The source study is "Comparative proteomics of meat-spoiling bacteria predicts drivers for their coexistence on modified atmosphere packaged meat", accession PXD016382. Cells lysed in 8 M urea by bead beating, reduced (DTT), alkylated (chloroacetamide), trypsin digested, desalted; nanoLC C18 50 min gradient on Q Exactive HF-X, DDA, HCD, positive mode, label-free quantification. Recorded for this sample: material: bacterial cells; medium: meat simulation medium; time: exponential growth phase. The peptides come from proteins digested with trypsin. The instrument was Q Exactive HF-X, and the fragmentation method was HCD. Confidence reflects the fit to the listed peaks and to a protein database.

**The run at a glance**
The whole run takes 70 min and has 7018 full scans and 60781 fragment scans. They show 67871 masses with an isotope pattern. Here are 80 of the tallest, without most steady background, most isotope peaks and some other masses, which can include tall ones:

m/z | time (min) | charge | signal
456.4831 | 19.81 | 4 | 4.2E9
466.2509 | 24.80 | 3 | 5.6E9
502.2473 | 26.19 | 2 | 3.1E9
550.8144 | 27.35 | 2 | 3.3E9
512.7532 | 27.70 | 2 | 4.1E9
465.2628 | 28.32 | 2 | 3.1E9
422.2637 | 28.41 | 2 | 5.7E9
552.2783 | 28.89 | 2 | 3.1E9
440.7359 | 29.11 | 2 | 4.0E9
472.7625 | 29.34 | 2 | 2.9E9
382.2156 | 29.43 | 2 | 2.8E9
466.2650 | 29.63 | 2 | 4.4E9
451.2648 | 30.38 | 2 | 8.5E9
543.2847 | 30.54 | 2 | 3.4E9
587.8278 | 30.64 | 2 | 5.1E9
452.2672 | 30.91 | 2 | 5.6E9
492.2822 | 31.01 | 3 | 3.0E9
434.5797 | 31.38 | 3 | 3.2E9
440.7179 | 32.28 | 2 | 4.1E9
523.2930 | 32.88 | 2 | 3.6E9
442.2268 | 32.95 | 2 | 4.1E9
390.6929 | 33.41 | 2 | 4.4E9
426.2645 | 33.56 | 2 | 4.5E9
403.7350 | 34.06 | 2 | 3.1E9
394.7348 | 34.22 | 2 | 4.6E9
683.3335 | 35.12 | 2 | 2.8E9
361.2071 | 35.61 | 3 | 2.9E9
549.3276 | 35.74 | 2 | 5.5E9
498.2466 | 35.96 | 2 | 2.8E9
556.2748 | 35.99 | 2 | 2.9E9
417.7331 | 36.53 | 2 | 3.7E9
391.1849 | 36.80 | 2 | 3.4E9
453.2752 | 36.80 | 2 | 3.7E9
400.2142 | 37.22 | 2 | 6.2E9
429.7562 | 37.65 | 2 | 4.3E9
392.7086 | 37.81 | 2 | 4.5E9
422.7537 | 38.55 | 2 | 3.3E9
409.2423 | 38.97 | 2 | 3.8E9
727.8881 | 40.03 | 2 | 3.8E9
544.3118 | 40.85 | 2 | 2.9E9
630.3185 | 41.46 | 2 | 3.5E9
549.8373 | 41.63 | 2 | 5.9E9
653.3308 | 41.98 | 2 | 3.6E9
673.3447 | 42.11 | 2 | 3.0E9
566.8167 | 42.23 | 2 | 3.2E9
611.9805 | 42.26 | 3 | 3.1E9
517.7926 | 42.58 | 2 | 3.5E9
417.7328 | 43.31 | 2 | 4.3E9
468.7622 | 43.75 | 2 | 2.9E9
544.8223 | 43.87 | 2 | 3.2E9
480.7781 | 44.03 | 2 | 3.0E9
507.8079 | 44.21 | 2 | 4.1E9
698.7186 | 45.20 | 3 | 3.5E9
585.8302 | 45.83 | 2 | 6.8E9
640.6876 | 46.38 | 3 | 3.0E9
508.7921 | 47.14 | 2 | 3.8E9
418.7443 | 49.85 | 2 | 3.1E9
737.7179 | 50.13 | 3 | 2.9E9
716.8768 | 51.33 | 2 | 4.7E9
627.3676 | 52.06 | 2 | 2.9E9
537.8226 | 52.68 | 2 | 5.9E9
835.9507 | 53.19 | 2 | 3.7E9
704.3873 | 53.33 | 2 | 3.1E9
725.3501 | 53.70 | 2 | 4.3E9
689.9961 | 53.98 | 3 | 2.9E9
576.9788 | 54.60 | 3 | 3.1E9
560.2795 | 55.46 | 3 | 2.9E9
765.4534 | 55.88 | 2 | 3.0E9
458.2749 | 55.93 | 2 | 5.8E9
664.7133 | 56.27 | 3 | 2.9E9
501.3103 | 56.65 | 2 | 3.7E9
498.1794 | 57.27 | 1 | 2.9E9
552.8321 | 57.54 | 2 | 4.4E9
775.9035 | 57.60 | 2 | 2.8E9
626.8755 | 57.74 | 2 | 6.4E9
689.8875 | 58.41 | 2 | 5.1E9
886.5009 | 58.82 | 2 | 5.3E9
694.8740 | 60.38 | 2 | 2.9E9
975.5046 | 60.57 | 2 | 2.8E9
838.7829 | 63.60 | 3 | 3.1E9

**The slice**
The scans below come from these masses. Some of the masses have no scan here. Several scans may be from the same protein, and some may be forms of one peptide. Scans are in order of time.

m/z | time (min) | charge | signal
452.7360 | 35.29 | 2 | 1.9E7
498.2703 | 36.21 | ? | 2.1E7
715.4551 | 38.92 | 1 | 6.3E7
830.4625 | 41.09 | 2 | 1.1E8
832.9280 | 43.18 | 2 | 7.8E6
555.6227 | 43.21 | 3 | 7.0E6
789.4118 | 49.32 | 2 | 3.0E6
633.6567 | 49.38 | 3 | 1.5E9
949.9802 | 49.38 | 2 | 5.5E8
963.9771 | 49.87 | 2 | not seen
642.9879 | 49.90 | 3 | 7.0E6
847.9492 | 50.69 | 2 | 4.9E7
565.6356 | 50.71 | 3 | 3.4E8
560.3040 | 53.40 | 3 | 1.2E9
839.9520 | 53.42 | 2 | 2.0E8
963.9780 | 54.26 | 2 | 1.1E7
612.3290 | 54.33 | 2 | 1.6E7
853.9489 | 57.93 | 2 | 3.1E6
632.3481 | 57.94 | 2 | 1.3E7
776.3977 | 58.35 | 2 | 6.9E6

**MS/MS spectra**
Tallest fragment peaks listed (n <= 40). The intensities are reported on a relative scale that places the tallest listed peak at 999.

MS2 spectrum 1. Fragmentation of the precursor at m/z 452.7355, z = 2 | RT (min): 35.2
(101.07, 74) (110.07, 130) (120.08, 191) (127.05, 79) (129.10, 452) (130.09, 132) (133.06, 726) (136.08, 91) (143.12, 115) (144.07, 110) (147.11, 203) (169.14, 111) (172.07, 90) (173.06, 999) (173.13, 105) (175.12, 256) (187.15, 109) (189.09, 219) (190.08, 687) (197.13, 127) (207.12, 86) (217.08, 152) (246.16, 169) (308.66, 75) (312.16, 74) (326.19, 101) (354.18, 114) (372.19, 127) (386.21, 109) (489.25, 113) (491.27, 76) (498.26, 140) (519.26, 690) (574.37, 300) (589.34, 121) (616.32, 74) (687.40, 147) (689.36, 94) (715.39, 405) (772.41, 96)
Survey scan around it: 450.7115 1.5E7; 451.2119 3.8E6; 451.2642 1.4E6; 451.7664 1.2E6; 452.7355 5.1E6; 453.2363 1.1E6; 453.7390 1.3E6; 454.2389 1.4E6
Peptide candidates:
* KAGDFPVGN, 0.99
Protein: VOC family protein (KII88_01870, A0AB35FXA3)
Explained peaks: imm. F (120.08); y(1) (133.06); PV-CO internal (169.14); y(2)-H2O (172.07); y(2)-NH3 (173.06); y(2) (190.08); PV internal (197.13); b(6)++ (308.66); b(4)-H2O (354.18); b(4) (372.19); y(4) (386.21); a(5) (491.27); b(5) (519.26); b(6) (616.32); b(7) (715.39); b(8) (772.41)

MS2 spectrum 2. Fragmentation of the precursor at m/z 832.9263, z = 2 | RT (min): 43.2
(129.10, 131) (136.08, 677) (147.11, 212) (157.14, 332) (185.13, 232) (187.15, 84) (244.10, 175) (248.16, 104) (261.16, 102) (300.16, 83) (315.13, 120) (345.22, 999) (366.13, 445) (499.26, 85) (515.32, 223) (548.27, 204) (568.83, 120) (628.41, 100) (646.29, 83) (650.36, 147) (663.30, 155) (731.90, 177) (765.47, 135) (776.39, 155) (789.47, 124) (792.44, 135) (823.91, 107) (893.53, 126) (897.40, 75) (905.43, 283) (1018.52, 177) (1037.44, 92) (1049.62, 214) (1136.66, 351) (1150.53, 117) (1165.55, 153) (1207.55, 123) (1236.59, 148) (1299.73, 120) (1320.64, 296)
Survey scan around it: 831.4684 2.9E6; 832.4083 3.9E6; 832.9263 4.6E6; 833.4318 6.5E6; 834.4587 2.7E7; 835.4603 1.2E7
Peptide candidates:
* SDYYSGVQHIGIPTK, 0.99
Protein: VOC family protein (KII88_01870, A0AB35FXA3)
Explained peaks: y(1)-H2O (129.10); imm. Y (136.08); y(1) (147.11); y(2) (248.16); y(3) (345.22); b(3) (366.13); y(5) (515.32); y(11)++ (568.83); y(6) (628.41); y(12)++ (650.36); y(13)++ (731.90); y(7) (765.47); y(8) (893.53); b(9) (1037.44); y(10) (1049.62); y(11) (1136.66); b(10) (1150.53); b(11) (1207.55); y(12) (1299.73); b(12) (1320.64)

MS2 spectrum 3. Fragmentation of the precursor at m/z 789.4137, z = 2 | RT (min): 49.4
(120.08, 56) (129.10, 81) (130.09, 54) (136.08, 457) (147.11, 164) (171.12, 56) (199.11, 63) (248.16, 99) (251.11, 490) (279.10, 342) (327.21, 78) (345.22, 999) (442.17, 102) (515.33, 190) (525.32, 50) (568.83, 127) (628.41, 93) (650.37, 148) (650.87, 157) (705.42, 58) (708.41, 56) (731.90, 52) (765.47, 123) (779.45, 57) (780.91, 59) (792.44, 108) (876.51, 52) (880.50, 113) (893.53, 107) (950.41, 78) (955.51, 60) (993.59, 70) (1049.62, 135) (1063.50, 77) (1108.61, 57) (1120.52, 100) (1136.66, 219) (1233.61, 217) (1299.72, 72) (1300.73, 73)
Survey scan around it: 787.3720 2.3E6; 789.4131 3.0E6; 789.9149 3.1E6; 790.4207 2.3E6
Relative to scan 2, this peptide measures about 87.03 Da lighter. Recurring here: that scan's y(7), y(8), y(10), y(11), y(11)++, y(12), y(12)++ and y(13)++. Moved by the same mass: scan 2's b(3) to 279.10 (b(2) here), b(9) to 950.41 (b(8) here), b(10) to 1063.50 (b(9) here), b(11) to 1120.52 (b(10) here), b(12) to 1233.61 (b(11) here).
Peptide candidates:
* DYYSGVQHIGIPTK, 0.99
Protein: VOC family protein (KII88_01870, A0AB35FXA3)
Explained peaks: y(1)-H2O (129.10); y(1)-NH3 (130.09); imm. Y (136.08); y(1) (147.11); IG internal (171.12); PT internal (199.11); y(2) (248.16); a(2) (251.11); b(2) (279.10); y(3)-H2O (327.21); y(3) (345.22); b(3) (442.17); y(5) (515.33); y(10)++ (525.32); y(11)++ (568.83); y(6) (628.41); y(12)++ (650.37); y(12)++ 13C (650.87); y(13)++ (731.90); y(7) (765.47); precursor-NH3++ (780.91); y(8)-NH3 (876.51); y(8) (893.53); b(8) (950.41); y(10) (1049.62); b(9) (1063.50); b(10) (1120.52); y(11) (1136.66); b(11) (1233.61); y(12) (1299.72); y(12) 13C (1300.73)

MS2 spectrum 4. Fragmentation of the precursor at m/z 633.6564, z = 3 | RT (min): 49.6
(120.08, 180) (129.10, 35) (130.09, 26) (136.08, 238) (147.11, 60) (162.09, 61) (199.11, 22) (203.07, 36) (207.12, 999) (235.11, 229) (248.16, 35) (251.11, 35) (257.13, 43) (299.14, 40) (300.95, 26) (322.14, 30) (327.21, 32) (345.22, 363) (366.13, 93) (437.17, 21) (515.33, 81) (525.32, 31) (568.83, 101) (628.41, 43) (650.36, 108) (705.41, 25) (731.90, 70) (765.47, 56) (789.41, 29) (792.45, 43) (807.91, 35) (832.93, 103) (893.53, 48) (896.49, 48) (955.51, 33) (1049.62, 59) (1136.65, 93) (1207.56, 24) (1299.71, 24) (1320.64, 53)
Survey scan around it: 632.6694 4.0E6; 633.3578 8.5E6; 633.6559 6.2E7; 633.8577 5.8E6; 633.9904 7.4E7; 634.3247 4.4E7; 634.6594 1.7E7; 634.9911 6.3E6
Against scan 2, this peptide measures about 234.11 Da heavier. The peaks in common include that scan's y(6), y(7), y(8), y(10), y(11), y(11)++, y(12)++ and y(13)++.
Peptide candidates:
* SFSDYYSGVQHIGIPTK, 0.99
Protein: VOC family protein (KII88_01870, A0AB35FXA3)
Explained peaks: imm. F (120.08); y(1)-H2O (129.10); y(1)-NH3 (130.09); imm. Y (136.08); y(1) (147.11); PT internal (199.11); SD internal (203.07); a(2) (207.12); b(2) (235.11); y(2) (248.16); YS internal (251.11); b(3) (322.14); y(3)-H2O (327.21); y(3) (345.22); SDY internal (366.13); b(4) (437.17); y(5) (515.33); y(10)++ (525.32); y(11)++ (568.83); y(6) (628.41); y(12)++ (650.36); y(13)++ (731.90); y(7) (765.47); y(14)++ (789.41); y(15)++ (832.93); y(8) (893.53); y(10) (1049.62); y(11) (1136.65)

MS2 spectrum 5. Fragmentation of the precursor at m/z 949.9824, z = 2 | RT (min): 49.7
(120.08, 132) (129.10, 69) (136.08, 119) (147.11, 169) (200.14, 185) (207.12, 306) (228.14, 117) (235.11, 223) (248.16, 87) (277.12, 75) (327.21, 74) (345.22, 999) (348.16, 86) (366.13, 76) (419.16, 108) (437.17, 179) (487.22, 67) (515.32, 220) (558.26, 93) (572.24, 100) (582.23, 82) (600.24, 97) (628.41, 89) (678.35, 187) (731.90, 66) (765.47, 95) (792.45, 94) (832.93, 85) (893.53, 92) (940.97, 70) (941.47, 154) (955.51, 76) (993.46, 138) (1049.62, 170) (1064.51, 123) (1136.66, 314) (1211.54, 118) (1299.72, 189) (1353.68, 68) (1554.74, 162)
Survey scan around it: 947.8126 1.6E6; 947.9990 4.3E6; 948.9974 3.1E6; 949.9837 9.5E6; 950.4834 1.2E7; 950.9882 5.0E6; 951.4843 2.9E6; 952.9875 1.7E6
Same neutral mass as scan 4, in a different charge state and at about the same time. Shared peaks include that scan's y(5), y(6), y(7), y(8), y(10), y(11), y(13)++ and y(15)++.
Peptide candidates:
* SFSDYYSGVQHIGIPTK, 0.99
Protein: VOC family protein (KII88_01870, A0AB35FXA3)
Explained peaks: imm. F (120.08); y(1)-H2O (129.10); imm. Y (136.08); y(1) (147.11); VQ-CO internal (200.14); a(2) (207.12); VQ internal (228.14); b(2) (235.11); y(2) (248.16); y(3)-H2O (327.21); y(3) (345.22); SDY internal (366.13); b(4)-H2O (419.16); b(4) (437.17); y(5) (515.32); a(5) (572.24); b(5)-H2O (582.23); b(5) (600.24); y(6) (628.41); y(13)++ (731.90); y(7) (765.47); y(15)++ (832.93); y(8) (893.53); precursor-NH3++ (941.47); y(10) (1049.62); y(11) (1136.66); y(12) (1299.72); b(14) (1554.74)

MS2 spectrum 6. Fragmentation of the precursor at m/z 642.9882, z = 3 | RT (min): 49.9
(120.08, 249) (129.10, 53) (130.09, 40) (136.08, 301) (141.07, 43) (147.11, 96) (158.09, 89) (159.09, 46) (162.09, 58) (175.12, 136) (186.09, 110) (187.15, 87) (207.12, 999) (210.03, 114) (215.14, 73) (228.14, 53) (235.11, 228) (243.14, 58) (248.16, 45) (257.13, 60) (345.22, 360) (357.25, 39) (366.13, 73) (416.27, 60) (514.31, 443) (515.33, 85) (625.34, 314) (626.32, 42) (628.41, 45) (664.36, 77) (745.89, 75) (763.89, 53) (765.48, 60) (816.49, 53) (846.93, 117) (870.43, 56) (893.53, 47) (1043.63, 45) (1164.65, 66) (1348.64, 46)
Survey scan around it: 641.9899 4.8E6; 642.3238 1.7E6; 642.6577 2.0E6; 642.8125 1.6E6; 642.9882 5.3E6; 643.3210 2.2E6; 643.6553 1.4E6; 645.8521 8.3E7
Compared with scan 5, this peptide measures about 27.99 Da heavier. The peaks in common include scan 5's b(2), y(1), y(2), y(3), y(5), y(6), y(7) and y(8). Moved by the same mass, divided by the ion's charge: scan 5's y(11) to 1164.65, y(13)++ to 745.89, y(15)++ to 846.93.
Peptide candidates:
* SFSDYYS(+27.99)GVQHIGIPTK, 0.85
* something else, 0.15
Protein: VOC family protein (KII88_01870, A0AB35FXA3)
Explained peaks: imm. F (120.08); y(1)-H2O (129.10); y(1)-NH3 (130.09); imm. Y (136.08); y(1) (147.11); a(2) (207.12); VQ internal (228.14); b(2) (235.11); y(2) (248.16); y(3) (345.22); SDY internal (366.13); y(5) (515.33); y(6) (628.41); y(12)++ (664.36); y(13)++ (745.89); y(7) (765.48); y(15)++ (846.93); y(8) (893.53); y(11) (1164.65)

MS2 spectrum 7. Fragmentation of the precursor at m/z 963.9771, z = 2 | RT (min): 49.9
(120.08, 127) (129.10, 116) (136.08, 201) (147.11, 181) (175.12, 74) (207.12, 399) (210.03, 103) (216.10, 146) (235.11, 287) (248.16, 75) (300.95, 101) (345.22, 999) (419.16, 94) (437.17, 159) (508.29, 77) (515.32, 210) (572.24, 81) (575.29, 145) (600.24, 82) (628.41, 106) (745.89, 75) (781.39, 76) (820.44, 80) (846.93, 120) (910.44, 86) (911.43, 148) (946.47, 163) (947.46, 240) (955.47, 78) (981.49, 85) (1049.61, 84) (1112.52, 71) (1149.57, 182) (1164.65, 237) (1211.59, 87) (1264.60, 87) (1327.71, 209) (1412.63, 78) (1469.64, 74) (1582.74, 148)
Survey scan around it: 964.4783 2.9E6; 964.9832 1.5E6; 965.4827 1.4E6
The same neutral mass as scan 6, in a different charge state and at about the same time. The peaks in common include that scan's y(1), y(2), y(3), y(5), y(6), y(11), y(13)++ and y(15)++.
Peptide candidates:
* SFSDYYS(+27.99)GVQHIGIPTK, 0.90
Protein: VOC family protein (KII88_01870, A0AB35FXA3)
Explained peaks: imm. F (120.08); y(1)-H2O (129.10); imm. Y (136.08); y(1) (147.11); a(2) (207.12); b(2) (235.11); y(2) (248.16); y(3) (345.22); b(4)-H2O (419.16); b(4) (437.17); y(5) (515.32); a(5) (572.24); b(5) (600.24); y(6) (628.41); y(13)++ (745.89); y(15)++ (846.93); precursor-NH3++ (955.47); y(11) (1164.65); y(12) (1327.71); b(12) (1412.63); b(13) (1469.64); b(14) (1582.74)

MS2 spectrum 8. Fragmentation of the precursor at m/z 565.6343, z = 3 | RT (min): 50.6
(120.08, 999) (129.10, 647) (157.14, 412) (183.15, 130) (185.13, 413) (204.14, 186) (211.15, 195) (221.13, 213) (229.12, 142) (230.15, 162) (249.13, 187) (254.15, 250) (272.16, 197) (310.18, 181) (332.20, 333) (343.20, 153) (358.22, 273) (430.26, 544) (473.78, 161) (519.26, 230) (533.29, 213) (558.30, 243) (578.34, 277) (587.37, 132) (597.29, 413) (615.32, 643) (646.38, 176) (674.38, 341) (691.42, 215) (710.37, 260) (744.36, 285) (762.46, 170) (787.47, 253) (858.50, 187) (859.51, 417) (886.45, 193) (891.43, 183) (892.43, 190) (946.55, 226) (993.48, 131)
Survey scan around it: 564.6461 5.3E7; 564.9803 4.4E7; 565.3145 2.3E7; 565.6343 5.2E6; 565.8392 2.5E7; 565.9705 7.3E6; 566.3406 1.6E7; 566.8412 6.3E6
Peptide candidates:
* KAGDFPVGNVIFM(+15.99)QR, 0.90
Protein: VOC family protein (KII88_01870, A0AB35FXA3)
Explained peaks: imm. F (120.08); b(5) (519.26); y(4) (597.29); y(5) (710.37); b(9) (886.45)

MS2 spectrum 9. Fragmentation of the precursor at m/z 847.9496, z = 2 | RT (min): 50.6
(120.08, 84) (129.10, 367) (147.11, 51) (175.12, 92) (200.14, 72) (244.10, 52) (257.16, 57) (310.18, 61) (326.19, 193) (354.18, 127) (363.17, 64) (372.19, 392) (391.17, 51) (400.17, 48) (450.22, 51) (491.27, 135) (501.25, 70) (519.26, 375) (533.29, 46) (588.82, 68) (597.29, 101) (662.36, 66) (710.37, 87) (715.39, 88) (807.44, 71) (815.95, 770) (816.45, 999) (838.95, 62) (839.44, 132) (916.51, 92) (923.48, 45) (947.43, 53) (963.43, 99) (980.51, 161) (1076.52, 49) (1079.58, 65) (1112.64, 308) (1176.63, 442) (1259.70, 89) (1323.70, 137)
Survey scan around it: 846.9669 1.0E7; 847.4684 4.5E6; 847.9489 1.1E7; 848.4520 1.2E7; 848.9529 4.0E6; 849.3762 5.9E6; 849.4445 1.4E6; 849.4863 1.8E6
Same neutral mass as scan 8, in a different charge state and at about the same time. Shared peaks include scan 8's b(5), y(4) and y(5).
Peptide candidates:
* KAGDFPVGNVIFM(+15.99)QR, 0.99
Protein: VOC family protein (KII88_01870, A0AB35FXA3)
Explained peaks: imm. F (120.08); y(1) (175.12); b(2) (200.14); AGD internal (244.10); b(3) (257.16); b(4)-H2O (354.18); b(4) (372.19); AGDF internal (391.17); y(3) (450.22); a(5) (491.27); b(5)-H2O (501.25); b(5) (519.26); y(4)-CH4SO (533.29); y(10)++ (588.82); y(4) (597.29); y(11)++ (662.36); y(5) (710.37); b(7) (715.39); precursor-CH4SO++ (815.95); precursor-CH4SO++ 13C (816.45); precursor-H2O++ (838.95); precursor-NH3++ (839.44); y(8)-CH4SO (916.51); y(7) (923.48); y(8) (980.51); y(9) (1079.58); y(10)-CH4SO (1112.64); y(10) (1176.63); y(11)-CH4SO (1259.70); y(11) (1323.70)

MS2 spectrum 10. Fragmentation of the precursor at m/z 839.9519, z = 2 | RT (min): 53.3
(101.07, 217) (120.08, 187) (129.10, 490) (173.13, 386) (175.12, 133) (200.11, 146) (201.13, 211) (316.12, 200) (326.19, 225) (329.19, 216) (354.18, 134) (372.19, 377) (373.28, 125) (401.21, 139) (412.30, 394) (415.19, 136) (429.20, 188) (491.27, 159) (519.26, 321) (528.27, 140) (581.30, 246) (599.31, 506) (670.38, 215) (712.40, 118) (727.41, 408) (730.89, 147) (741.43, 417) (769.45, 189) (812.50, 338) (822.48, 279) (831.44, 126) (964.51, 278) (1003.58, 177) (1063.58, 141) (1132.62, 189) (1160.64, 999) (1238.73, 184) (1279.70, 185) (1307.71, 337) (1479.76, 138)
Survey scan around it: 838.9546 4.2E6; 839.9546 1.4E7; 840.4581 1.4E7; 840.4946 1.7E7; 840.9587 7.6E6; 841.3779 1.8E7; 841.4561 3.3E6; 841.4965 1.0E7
Compared with scan 9, this peptide measures about 16.00 Da lighter. The peaks in common include scan 9's b(4), b(5) and y(1). Moved by the same mass: scan 9's y(4) to 581.30, y(8) to 964.51, y(9) to 1063.58, y(10) to 1160.64, y(11) to 1307.71.
Peptide candidates:
* KAGDFPVGNVIFMQR, 0.99
Protein: VOC family protein (KII88_01870, A0AB35FXA3)
Explained peaks: imm. Q (101.07); imm. F (120.08); y(1) (175.12); b(4)-H2O (354.18); b(4) (372.19); a(5) (491.27); b(5) (519.26); y(4) (581.30); precursor-NH3++ (831.44); y(8) (964.51); y(9) (1063.58); y(10) (1160.64); y(11) (1307.71); y(13) (1479.76)
Likely interfering peptide: TVQAFESTEEAIIIK [z=2] - b(2) (201.13); b(3) (329.19); y(3) (373.28); y(9) (1003.58); y(10) (1132.62); y(11) (1279.70)

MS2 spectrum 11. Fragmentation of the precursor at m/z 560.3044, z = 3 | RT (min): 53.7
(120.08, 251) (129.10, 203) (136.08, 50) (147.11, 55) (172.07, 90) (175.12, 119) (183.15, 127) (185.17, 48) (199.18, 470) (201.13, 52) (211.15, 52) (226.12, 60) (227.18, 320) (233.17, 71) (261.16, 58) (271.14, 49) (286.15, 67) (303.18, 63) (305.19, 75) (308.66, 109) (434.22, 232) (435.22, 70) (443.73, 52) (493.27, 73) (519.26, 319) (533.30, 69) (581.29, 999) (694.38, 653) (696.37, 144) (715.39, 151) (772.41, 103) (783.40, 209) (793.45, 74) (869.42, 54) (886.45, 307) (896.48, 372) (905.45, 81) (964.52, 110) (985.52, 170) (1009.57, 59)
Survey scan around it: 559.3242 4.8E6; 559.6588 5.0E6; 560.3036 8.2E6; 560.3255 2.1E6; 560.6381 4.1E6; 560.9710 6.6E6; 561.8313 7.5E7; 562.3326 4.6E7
Same neutral mass as scan 10, in a different charge state and at about the same time. The peaks in common include that scan's b(5), y(1), y(4) and y(8).
Peptide candidates:
* KAGDFPVGNVIFMQR, 0.99
Protein: VOC family protein (KII88_01870, A0AB35FXA3)
Explained peaks: imm. F (120.08); GN internal (172.07); y(1) (175.12); IF-CO internal (233.17); IF internal (261.16); VGN internal (271.14); y(2)-NH3 (286.15); y(2) (303.18); b(6)++ (308.66); y(3) (434.22); b(9)-NH3++ (435.22); b(9)++ (443.73); b(10)++ (493.27); b(5) (519.26); y(4) (581.29); y(5) (694.38); b(7) (715.39); b(8) (772.41); y(6) (793.45); b(9)-NH3 (869.42); b(9) (886.45); y(8) (964.52); b(10) (985.52)

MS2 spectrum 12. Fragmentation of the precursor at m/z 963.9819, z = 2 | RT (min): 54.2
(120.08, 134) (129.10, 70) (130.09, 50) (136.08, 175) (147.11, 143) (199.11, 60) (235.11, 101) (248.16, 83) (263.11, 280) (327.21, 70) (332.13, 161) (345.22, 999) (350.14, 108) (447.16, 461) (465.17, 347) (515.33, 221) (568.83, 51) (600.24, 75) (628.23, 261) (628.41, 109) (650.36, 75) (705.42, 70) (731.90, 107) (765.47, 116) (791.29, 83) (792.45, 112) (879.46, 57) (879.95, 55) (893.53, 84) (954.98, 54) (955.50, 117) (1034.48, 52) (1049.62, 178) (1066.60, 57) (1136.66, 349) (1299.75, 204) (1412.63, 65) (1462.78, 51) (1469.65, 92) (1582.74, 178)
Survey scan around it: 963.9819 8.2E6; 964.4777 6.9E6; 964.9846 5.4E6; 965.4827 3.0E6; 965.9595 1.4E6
Peptide candidates:
* (+27.99)-SFSDYYSGVQHIGIPTK, 0.50
* S(+27.99)FSDYYSGVQHIGIPTK, 0.25
* SFS(+27.99)DYYSGVQHIGIPTK, 0.15
The site of the modification is ambiguous.
Protein: VOC family protein (KII88_01870, A0AB35FXA3)
Explained peaks under the best match: imm. F (120.08); y(1)-H2O (129.10); y(1)-NH3 (130.09); imm. Y (136.08); y(1) (147.11); PT internal (199.11); a(2) (235.11); y(2) (248.16); b(2) (263.11); y(3)-H2O (327.21); b(3)-H2O (332.13); y(3) (345.22); b(3) (350.14); b(4)-H2O (447.16); b(4) (465.17); y(5) (515.33); y(11)++ (568.83); a(5) (600.24); b(5) (628.23); y(6) (628.41); y(12)++ (650.36); y(13)++ (731.90); y(7) (765.47); b(6) (791.29); y(8) (893.53); precursor-H2O++ (954.98); y(10) (1049.62); y(11) (1136.66); b(12) (1412.63); y(13) (1462.78); b(13) (1469.65); b(14) (1582.74)

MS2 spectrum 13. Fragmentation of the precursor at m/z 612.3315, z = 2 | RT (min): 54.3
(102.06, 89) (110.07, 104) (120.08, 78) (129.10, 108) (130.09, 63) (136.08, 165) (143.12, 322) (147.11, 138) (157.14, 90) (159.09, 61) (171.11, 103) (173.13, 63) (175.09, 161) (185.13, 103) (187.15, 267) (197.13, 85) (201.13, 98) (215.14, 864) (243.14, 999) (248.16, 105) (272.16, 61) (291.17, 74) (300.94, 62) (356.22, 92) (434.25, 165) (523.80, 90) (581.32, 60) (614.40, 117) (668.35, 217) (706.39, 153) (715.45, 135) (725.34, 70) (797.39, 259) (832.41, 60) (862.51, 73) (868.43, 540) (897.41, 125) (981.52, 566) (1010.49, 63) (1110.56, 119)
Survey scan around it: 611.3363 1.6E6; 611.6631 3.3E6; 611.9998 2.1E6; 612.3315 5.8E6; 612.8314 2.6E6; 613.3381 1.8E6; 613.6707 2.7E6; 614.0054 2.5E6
Peptide candidates:
* LEIAESFWTK, 0.90
Protein: VOC family protein (KII88_01870, A0AB35FXA3)
Explained peaks: imm. E (102.06); imm. F (120.08); y(1)-H2O (129.10); y(1)-NH3 (130.09); y(1) (147.11); IA-CO internal (157.14); imm. W (159.09); IA internal (185.13); a(2) (215.14); b(2) (243.14); y(2) (248.16); b(3) (356.22); y(3) (434.25); y(4) (581.32); y(5) (668.35); y(6) (797.39); y(7) (868.43); y(8) (981.52); y(9) (1110.56)

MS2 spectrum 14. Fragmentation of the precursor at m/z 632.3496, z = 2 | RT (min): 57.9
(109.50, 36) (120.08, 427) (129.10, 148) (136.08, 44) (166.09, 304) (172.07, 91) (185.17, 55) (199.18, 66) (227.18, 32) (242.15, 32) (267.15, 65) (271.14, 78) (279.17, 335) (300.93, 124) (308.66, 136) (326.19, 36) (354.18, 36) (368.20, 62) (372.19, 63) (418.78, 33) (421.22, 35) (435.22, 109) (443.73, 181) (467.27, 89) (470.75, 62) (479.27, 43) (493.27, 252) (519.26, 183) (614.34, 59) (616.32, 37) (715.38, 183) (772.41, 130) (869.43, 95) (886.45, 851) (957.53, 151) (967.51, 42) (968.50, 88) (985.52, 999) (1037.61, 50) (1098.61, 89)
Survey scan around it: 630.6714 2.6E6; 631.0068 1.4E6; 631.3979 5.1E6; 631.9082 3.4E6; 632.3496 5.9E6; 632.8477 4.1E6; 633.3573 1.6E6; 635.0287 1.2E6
Relative to scan 1, the neutral mass is about 359.23 Da heavier. The peaks in common include that scan's b(4), b(5), b(6), b(6)++, b(7) and b(8).
Peptide candidates:
* KAGDFPVGNVIF, 0.99
Protein: VOC family protein (KII88_01870, A0AB35FXA3)
Explained peaks: imm. F (120.08); y(1) (166.09); GN internal (172.07); VGN internal (271.14); y(2) (279.17); b(6)++ (308.66); b(4)-H2O (354.18); PVGN internal (368.20); b(4) (372.19); b(9)-NH3++ (435.22); b(9)++ (443.73); PVGNV internal (467.27); b(10)++ (493.27); b(5) (519.26); b(6) (616.32); b(7) (715.38); b(8) (772.41); b(9)-NH3 (869.43); b(9) (886.45); a(10) (957.53); b(10)-H2O (967.51); b(10)-NH3 (968.50); b(10) (985.52); b(11) (1098.61)

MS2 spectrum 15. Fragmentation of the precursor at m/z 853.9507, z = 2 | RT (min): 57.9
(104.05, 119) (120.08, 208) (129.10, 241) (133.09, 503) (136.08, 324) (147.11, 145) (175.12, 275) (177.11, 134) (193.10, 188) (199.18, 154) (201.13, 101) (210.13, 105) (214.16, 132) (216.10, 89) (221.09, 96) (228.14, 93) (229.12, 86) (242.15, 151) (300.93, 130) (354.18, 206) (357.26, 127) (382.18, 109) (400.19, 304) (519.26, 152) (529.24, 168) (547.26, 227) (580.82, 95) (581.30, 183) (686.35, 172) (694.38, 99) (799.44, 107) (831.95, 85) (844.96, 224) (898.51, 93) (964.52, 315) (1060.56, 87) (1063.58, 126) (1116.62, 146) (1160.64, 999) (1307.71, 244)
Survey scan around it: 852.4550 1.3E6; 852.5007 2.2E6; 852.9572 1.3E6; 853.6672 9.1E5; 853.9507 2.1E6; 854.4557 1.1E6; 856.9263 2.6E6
Against scan 11, the neutral mass is about 28.00 Da heavier. Shared peaks include that scan's y(1), y(4), y(5) and y(8). Shifted by that mass: that scan's b(5) to 547.26.
Peptide candidates:
* (+27.99)-KAGDFPVGNVIFMQR, 0.65
* K(+27.99)AGDFPVGNVIFMQR, 0.05
* something else, 0.30
The site of the modification is ambiguous.
Protein: VOC family protein (KII88_01870, A0AB35FXA3), if the peptide is right
Explained peaks under the best match: imm. M (104.05); imm. F (120.08); a(1) (129.10); y(1) (175.12); b(2)-H2O (210.13); b(2) (228.14); b(4)-H2O (382.18); b(4) (400.19); a(5) (519.26); b(5)-H2O (529.24); b(5) (547.26); y(10)++ (580.82); y(4) (581.30); y(5) (694.38); y(8) (964.52); y(9) (1063.58); y(10) (1160.64); y(11) (1307.71)

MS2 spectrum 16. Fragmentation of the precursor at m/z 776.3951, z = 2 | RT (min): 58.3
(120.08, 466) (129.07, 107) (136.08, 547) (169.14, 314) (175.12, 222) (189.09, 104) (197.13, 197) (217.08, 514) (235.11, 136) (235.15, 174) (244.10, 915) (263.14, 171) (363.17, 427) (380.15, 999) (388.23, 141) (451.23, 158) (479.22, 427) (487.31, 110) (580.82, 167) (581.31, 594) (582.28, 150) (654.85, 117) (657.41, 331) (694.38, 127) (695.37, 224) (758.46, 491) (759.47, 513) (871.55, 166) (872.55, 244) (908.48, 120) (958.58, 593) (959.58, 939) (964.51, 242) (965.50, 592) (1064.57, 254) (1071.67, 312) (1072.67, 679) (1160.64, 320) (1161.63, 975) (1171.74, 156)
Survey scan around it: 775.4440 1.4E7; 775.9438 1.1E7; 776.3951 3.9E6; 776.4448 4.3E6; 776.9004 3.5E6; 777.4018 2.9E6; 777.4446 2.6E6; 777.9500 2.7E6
Peptide candidates:
* AGDFPVGNVIFMQ(+0.98)R, 0.85
* AGDFPVGN(+0.98)VIFMQR, 0.10
The site of the modification is ambiguous.
Protein: VOC family protein (KII88_01870, A0AB35FXA3)
Explained peaks under the best match: imm. F (120.08); b(2) (129.07); y(1) (175.12); b(3) (244.10); y(10)++ (581.31); y(4) (582.28); y(11)++ (654.85); y(5) (695.37); y(7) (908.48); y(8) (965.50); y(9) (1064.57); y(10) (1161.63)

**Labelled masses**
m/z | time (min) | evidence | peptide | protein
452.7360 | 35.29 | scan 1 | KAGDFPVGN | VOC family protein (A0AB35FXA3)
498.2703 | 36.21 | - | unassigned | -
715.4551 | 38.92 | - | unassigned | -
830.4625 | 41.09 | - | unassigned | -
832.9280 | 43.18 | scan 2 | SDYYSGVQHIGIPTK | VOC family protein (A0AB35FXA3)
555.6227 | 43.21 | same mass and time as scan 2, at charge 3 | SDYYSGVQHIGIPTK | VOC family protein (A0AB35FXA3)
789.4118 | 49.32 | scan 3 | DYYSGVQHIGIPTK | VOC family protein (A0AB35FXA3)
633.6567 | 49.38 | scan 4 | SFSDYYSGVQHIGIPTK | VOC family protein (A0AB35FXA3)
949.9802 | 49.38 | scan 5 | SFSDYYSGVQHIGIPTK | VOC family protein (A0AB35FXA3)
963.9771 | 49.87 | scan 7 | SFSDYYS(+27.99)GVQHIGIPTK | VOC family protein (A0AB35FXA3)
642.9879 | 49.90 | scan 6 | SFSDYYS(+27.99)GVQHIGIPTK | VOC family protein (A0AB35FXA3)
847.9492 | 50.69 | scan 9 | KAGDFPVGNVIFM(+15.99)QR | VOC family protein (A0AB35FXA3)
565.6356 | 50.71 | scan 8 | KAGDFPVGNVIFM(+15.99)QR | VOC family protein (A0AB35FXA3)
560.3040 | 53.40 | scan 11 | KAGDFPVGNVIFMQR | VOC family protein (A0AB35FXA3)
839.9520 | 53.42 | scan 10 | KAGDFPVGNVIFMQR | VOC family protein (A0AB35FXA3)
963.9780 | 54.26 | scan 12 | (+27.99)-SFSDYYSGVQHIGIPTK (site uncertain) | VOC family protein (A0AB35FXA3)
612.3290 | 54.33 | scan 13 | LEIAESFWTK | VOC family protein (A0AB35FXA3)
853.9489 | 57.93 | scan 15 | (+27.99)-KAGDFPVGNVIFMQR (uncertain) | VOC family protein (A0AB35FXA3), if the peptide is right
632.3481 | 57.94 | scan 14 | KAGDFPVGNVIF | VOC family protein (A0AB35FXA3)
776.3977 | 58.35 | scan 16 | AGDFPVGNVIFMQ(+0.98)R (site uncertain) | VOC family protein (A0AB35FXA3)

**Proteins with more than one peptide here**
- Scans 1, 2, 3, 4, 5, 6, 7, 8, 9, 10, 11, 12, 13, 14 and 16: 8 peptides of VOC family protein (KII88_01870, A0AB35FXA3). These scans cover residues 2-18, 20-29 and 34-48 of its 127 residues. Scan 15 may belong here too.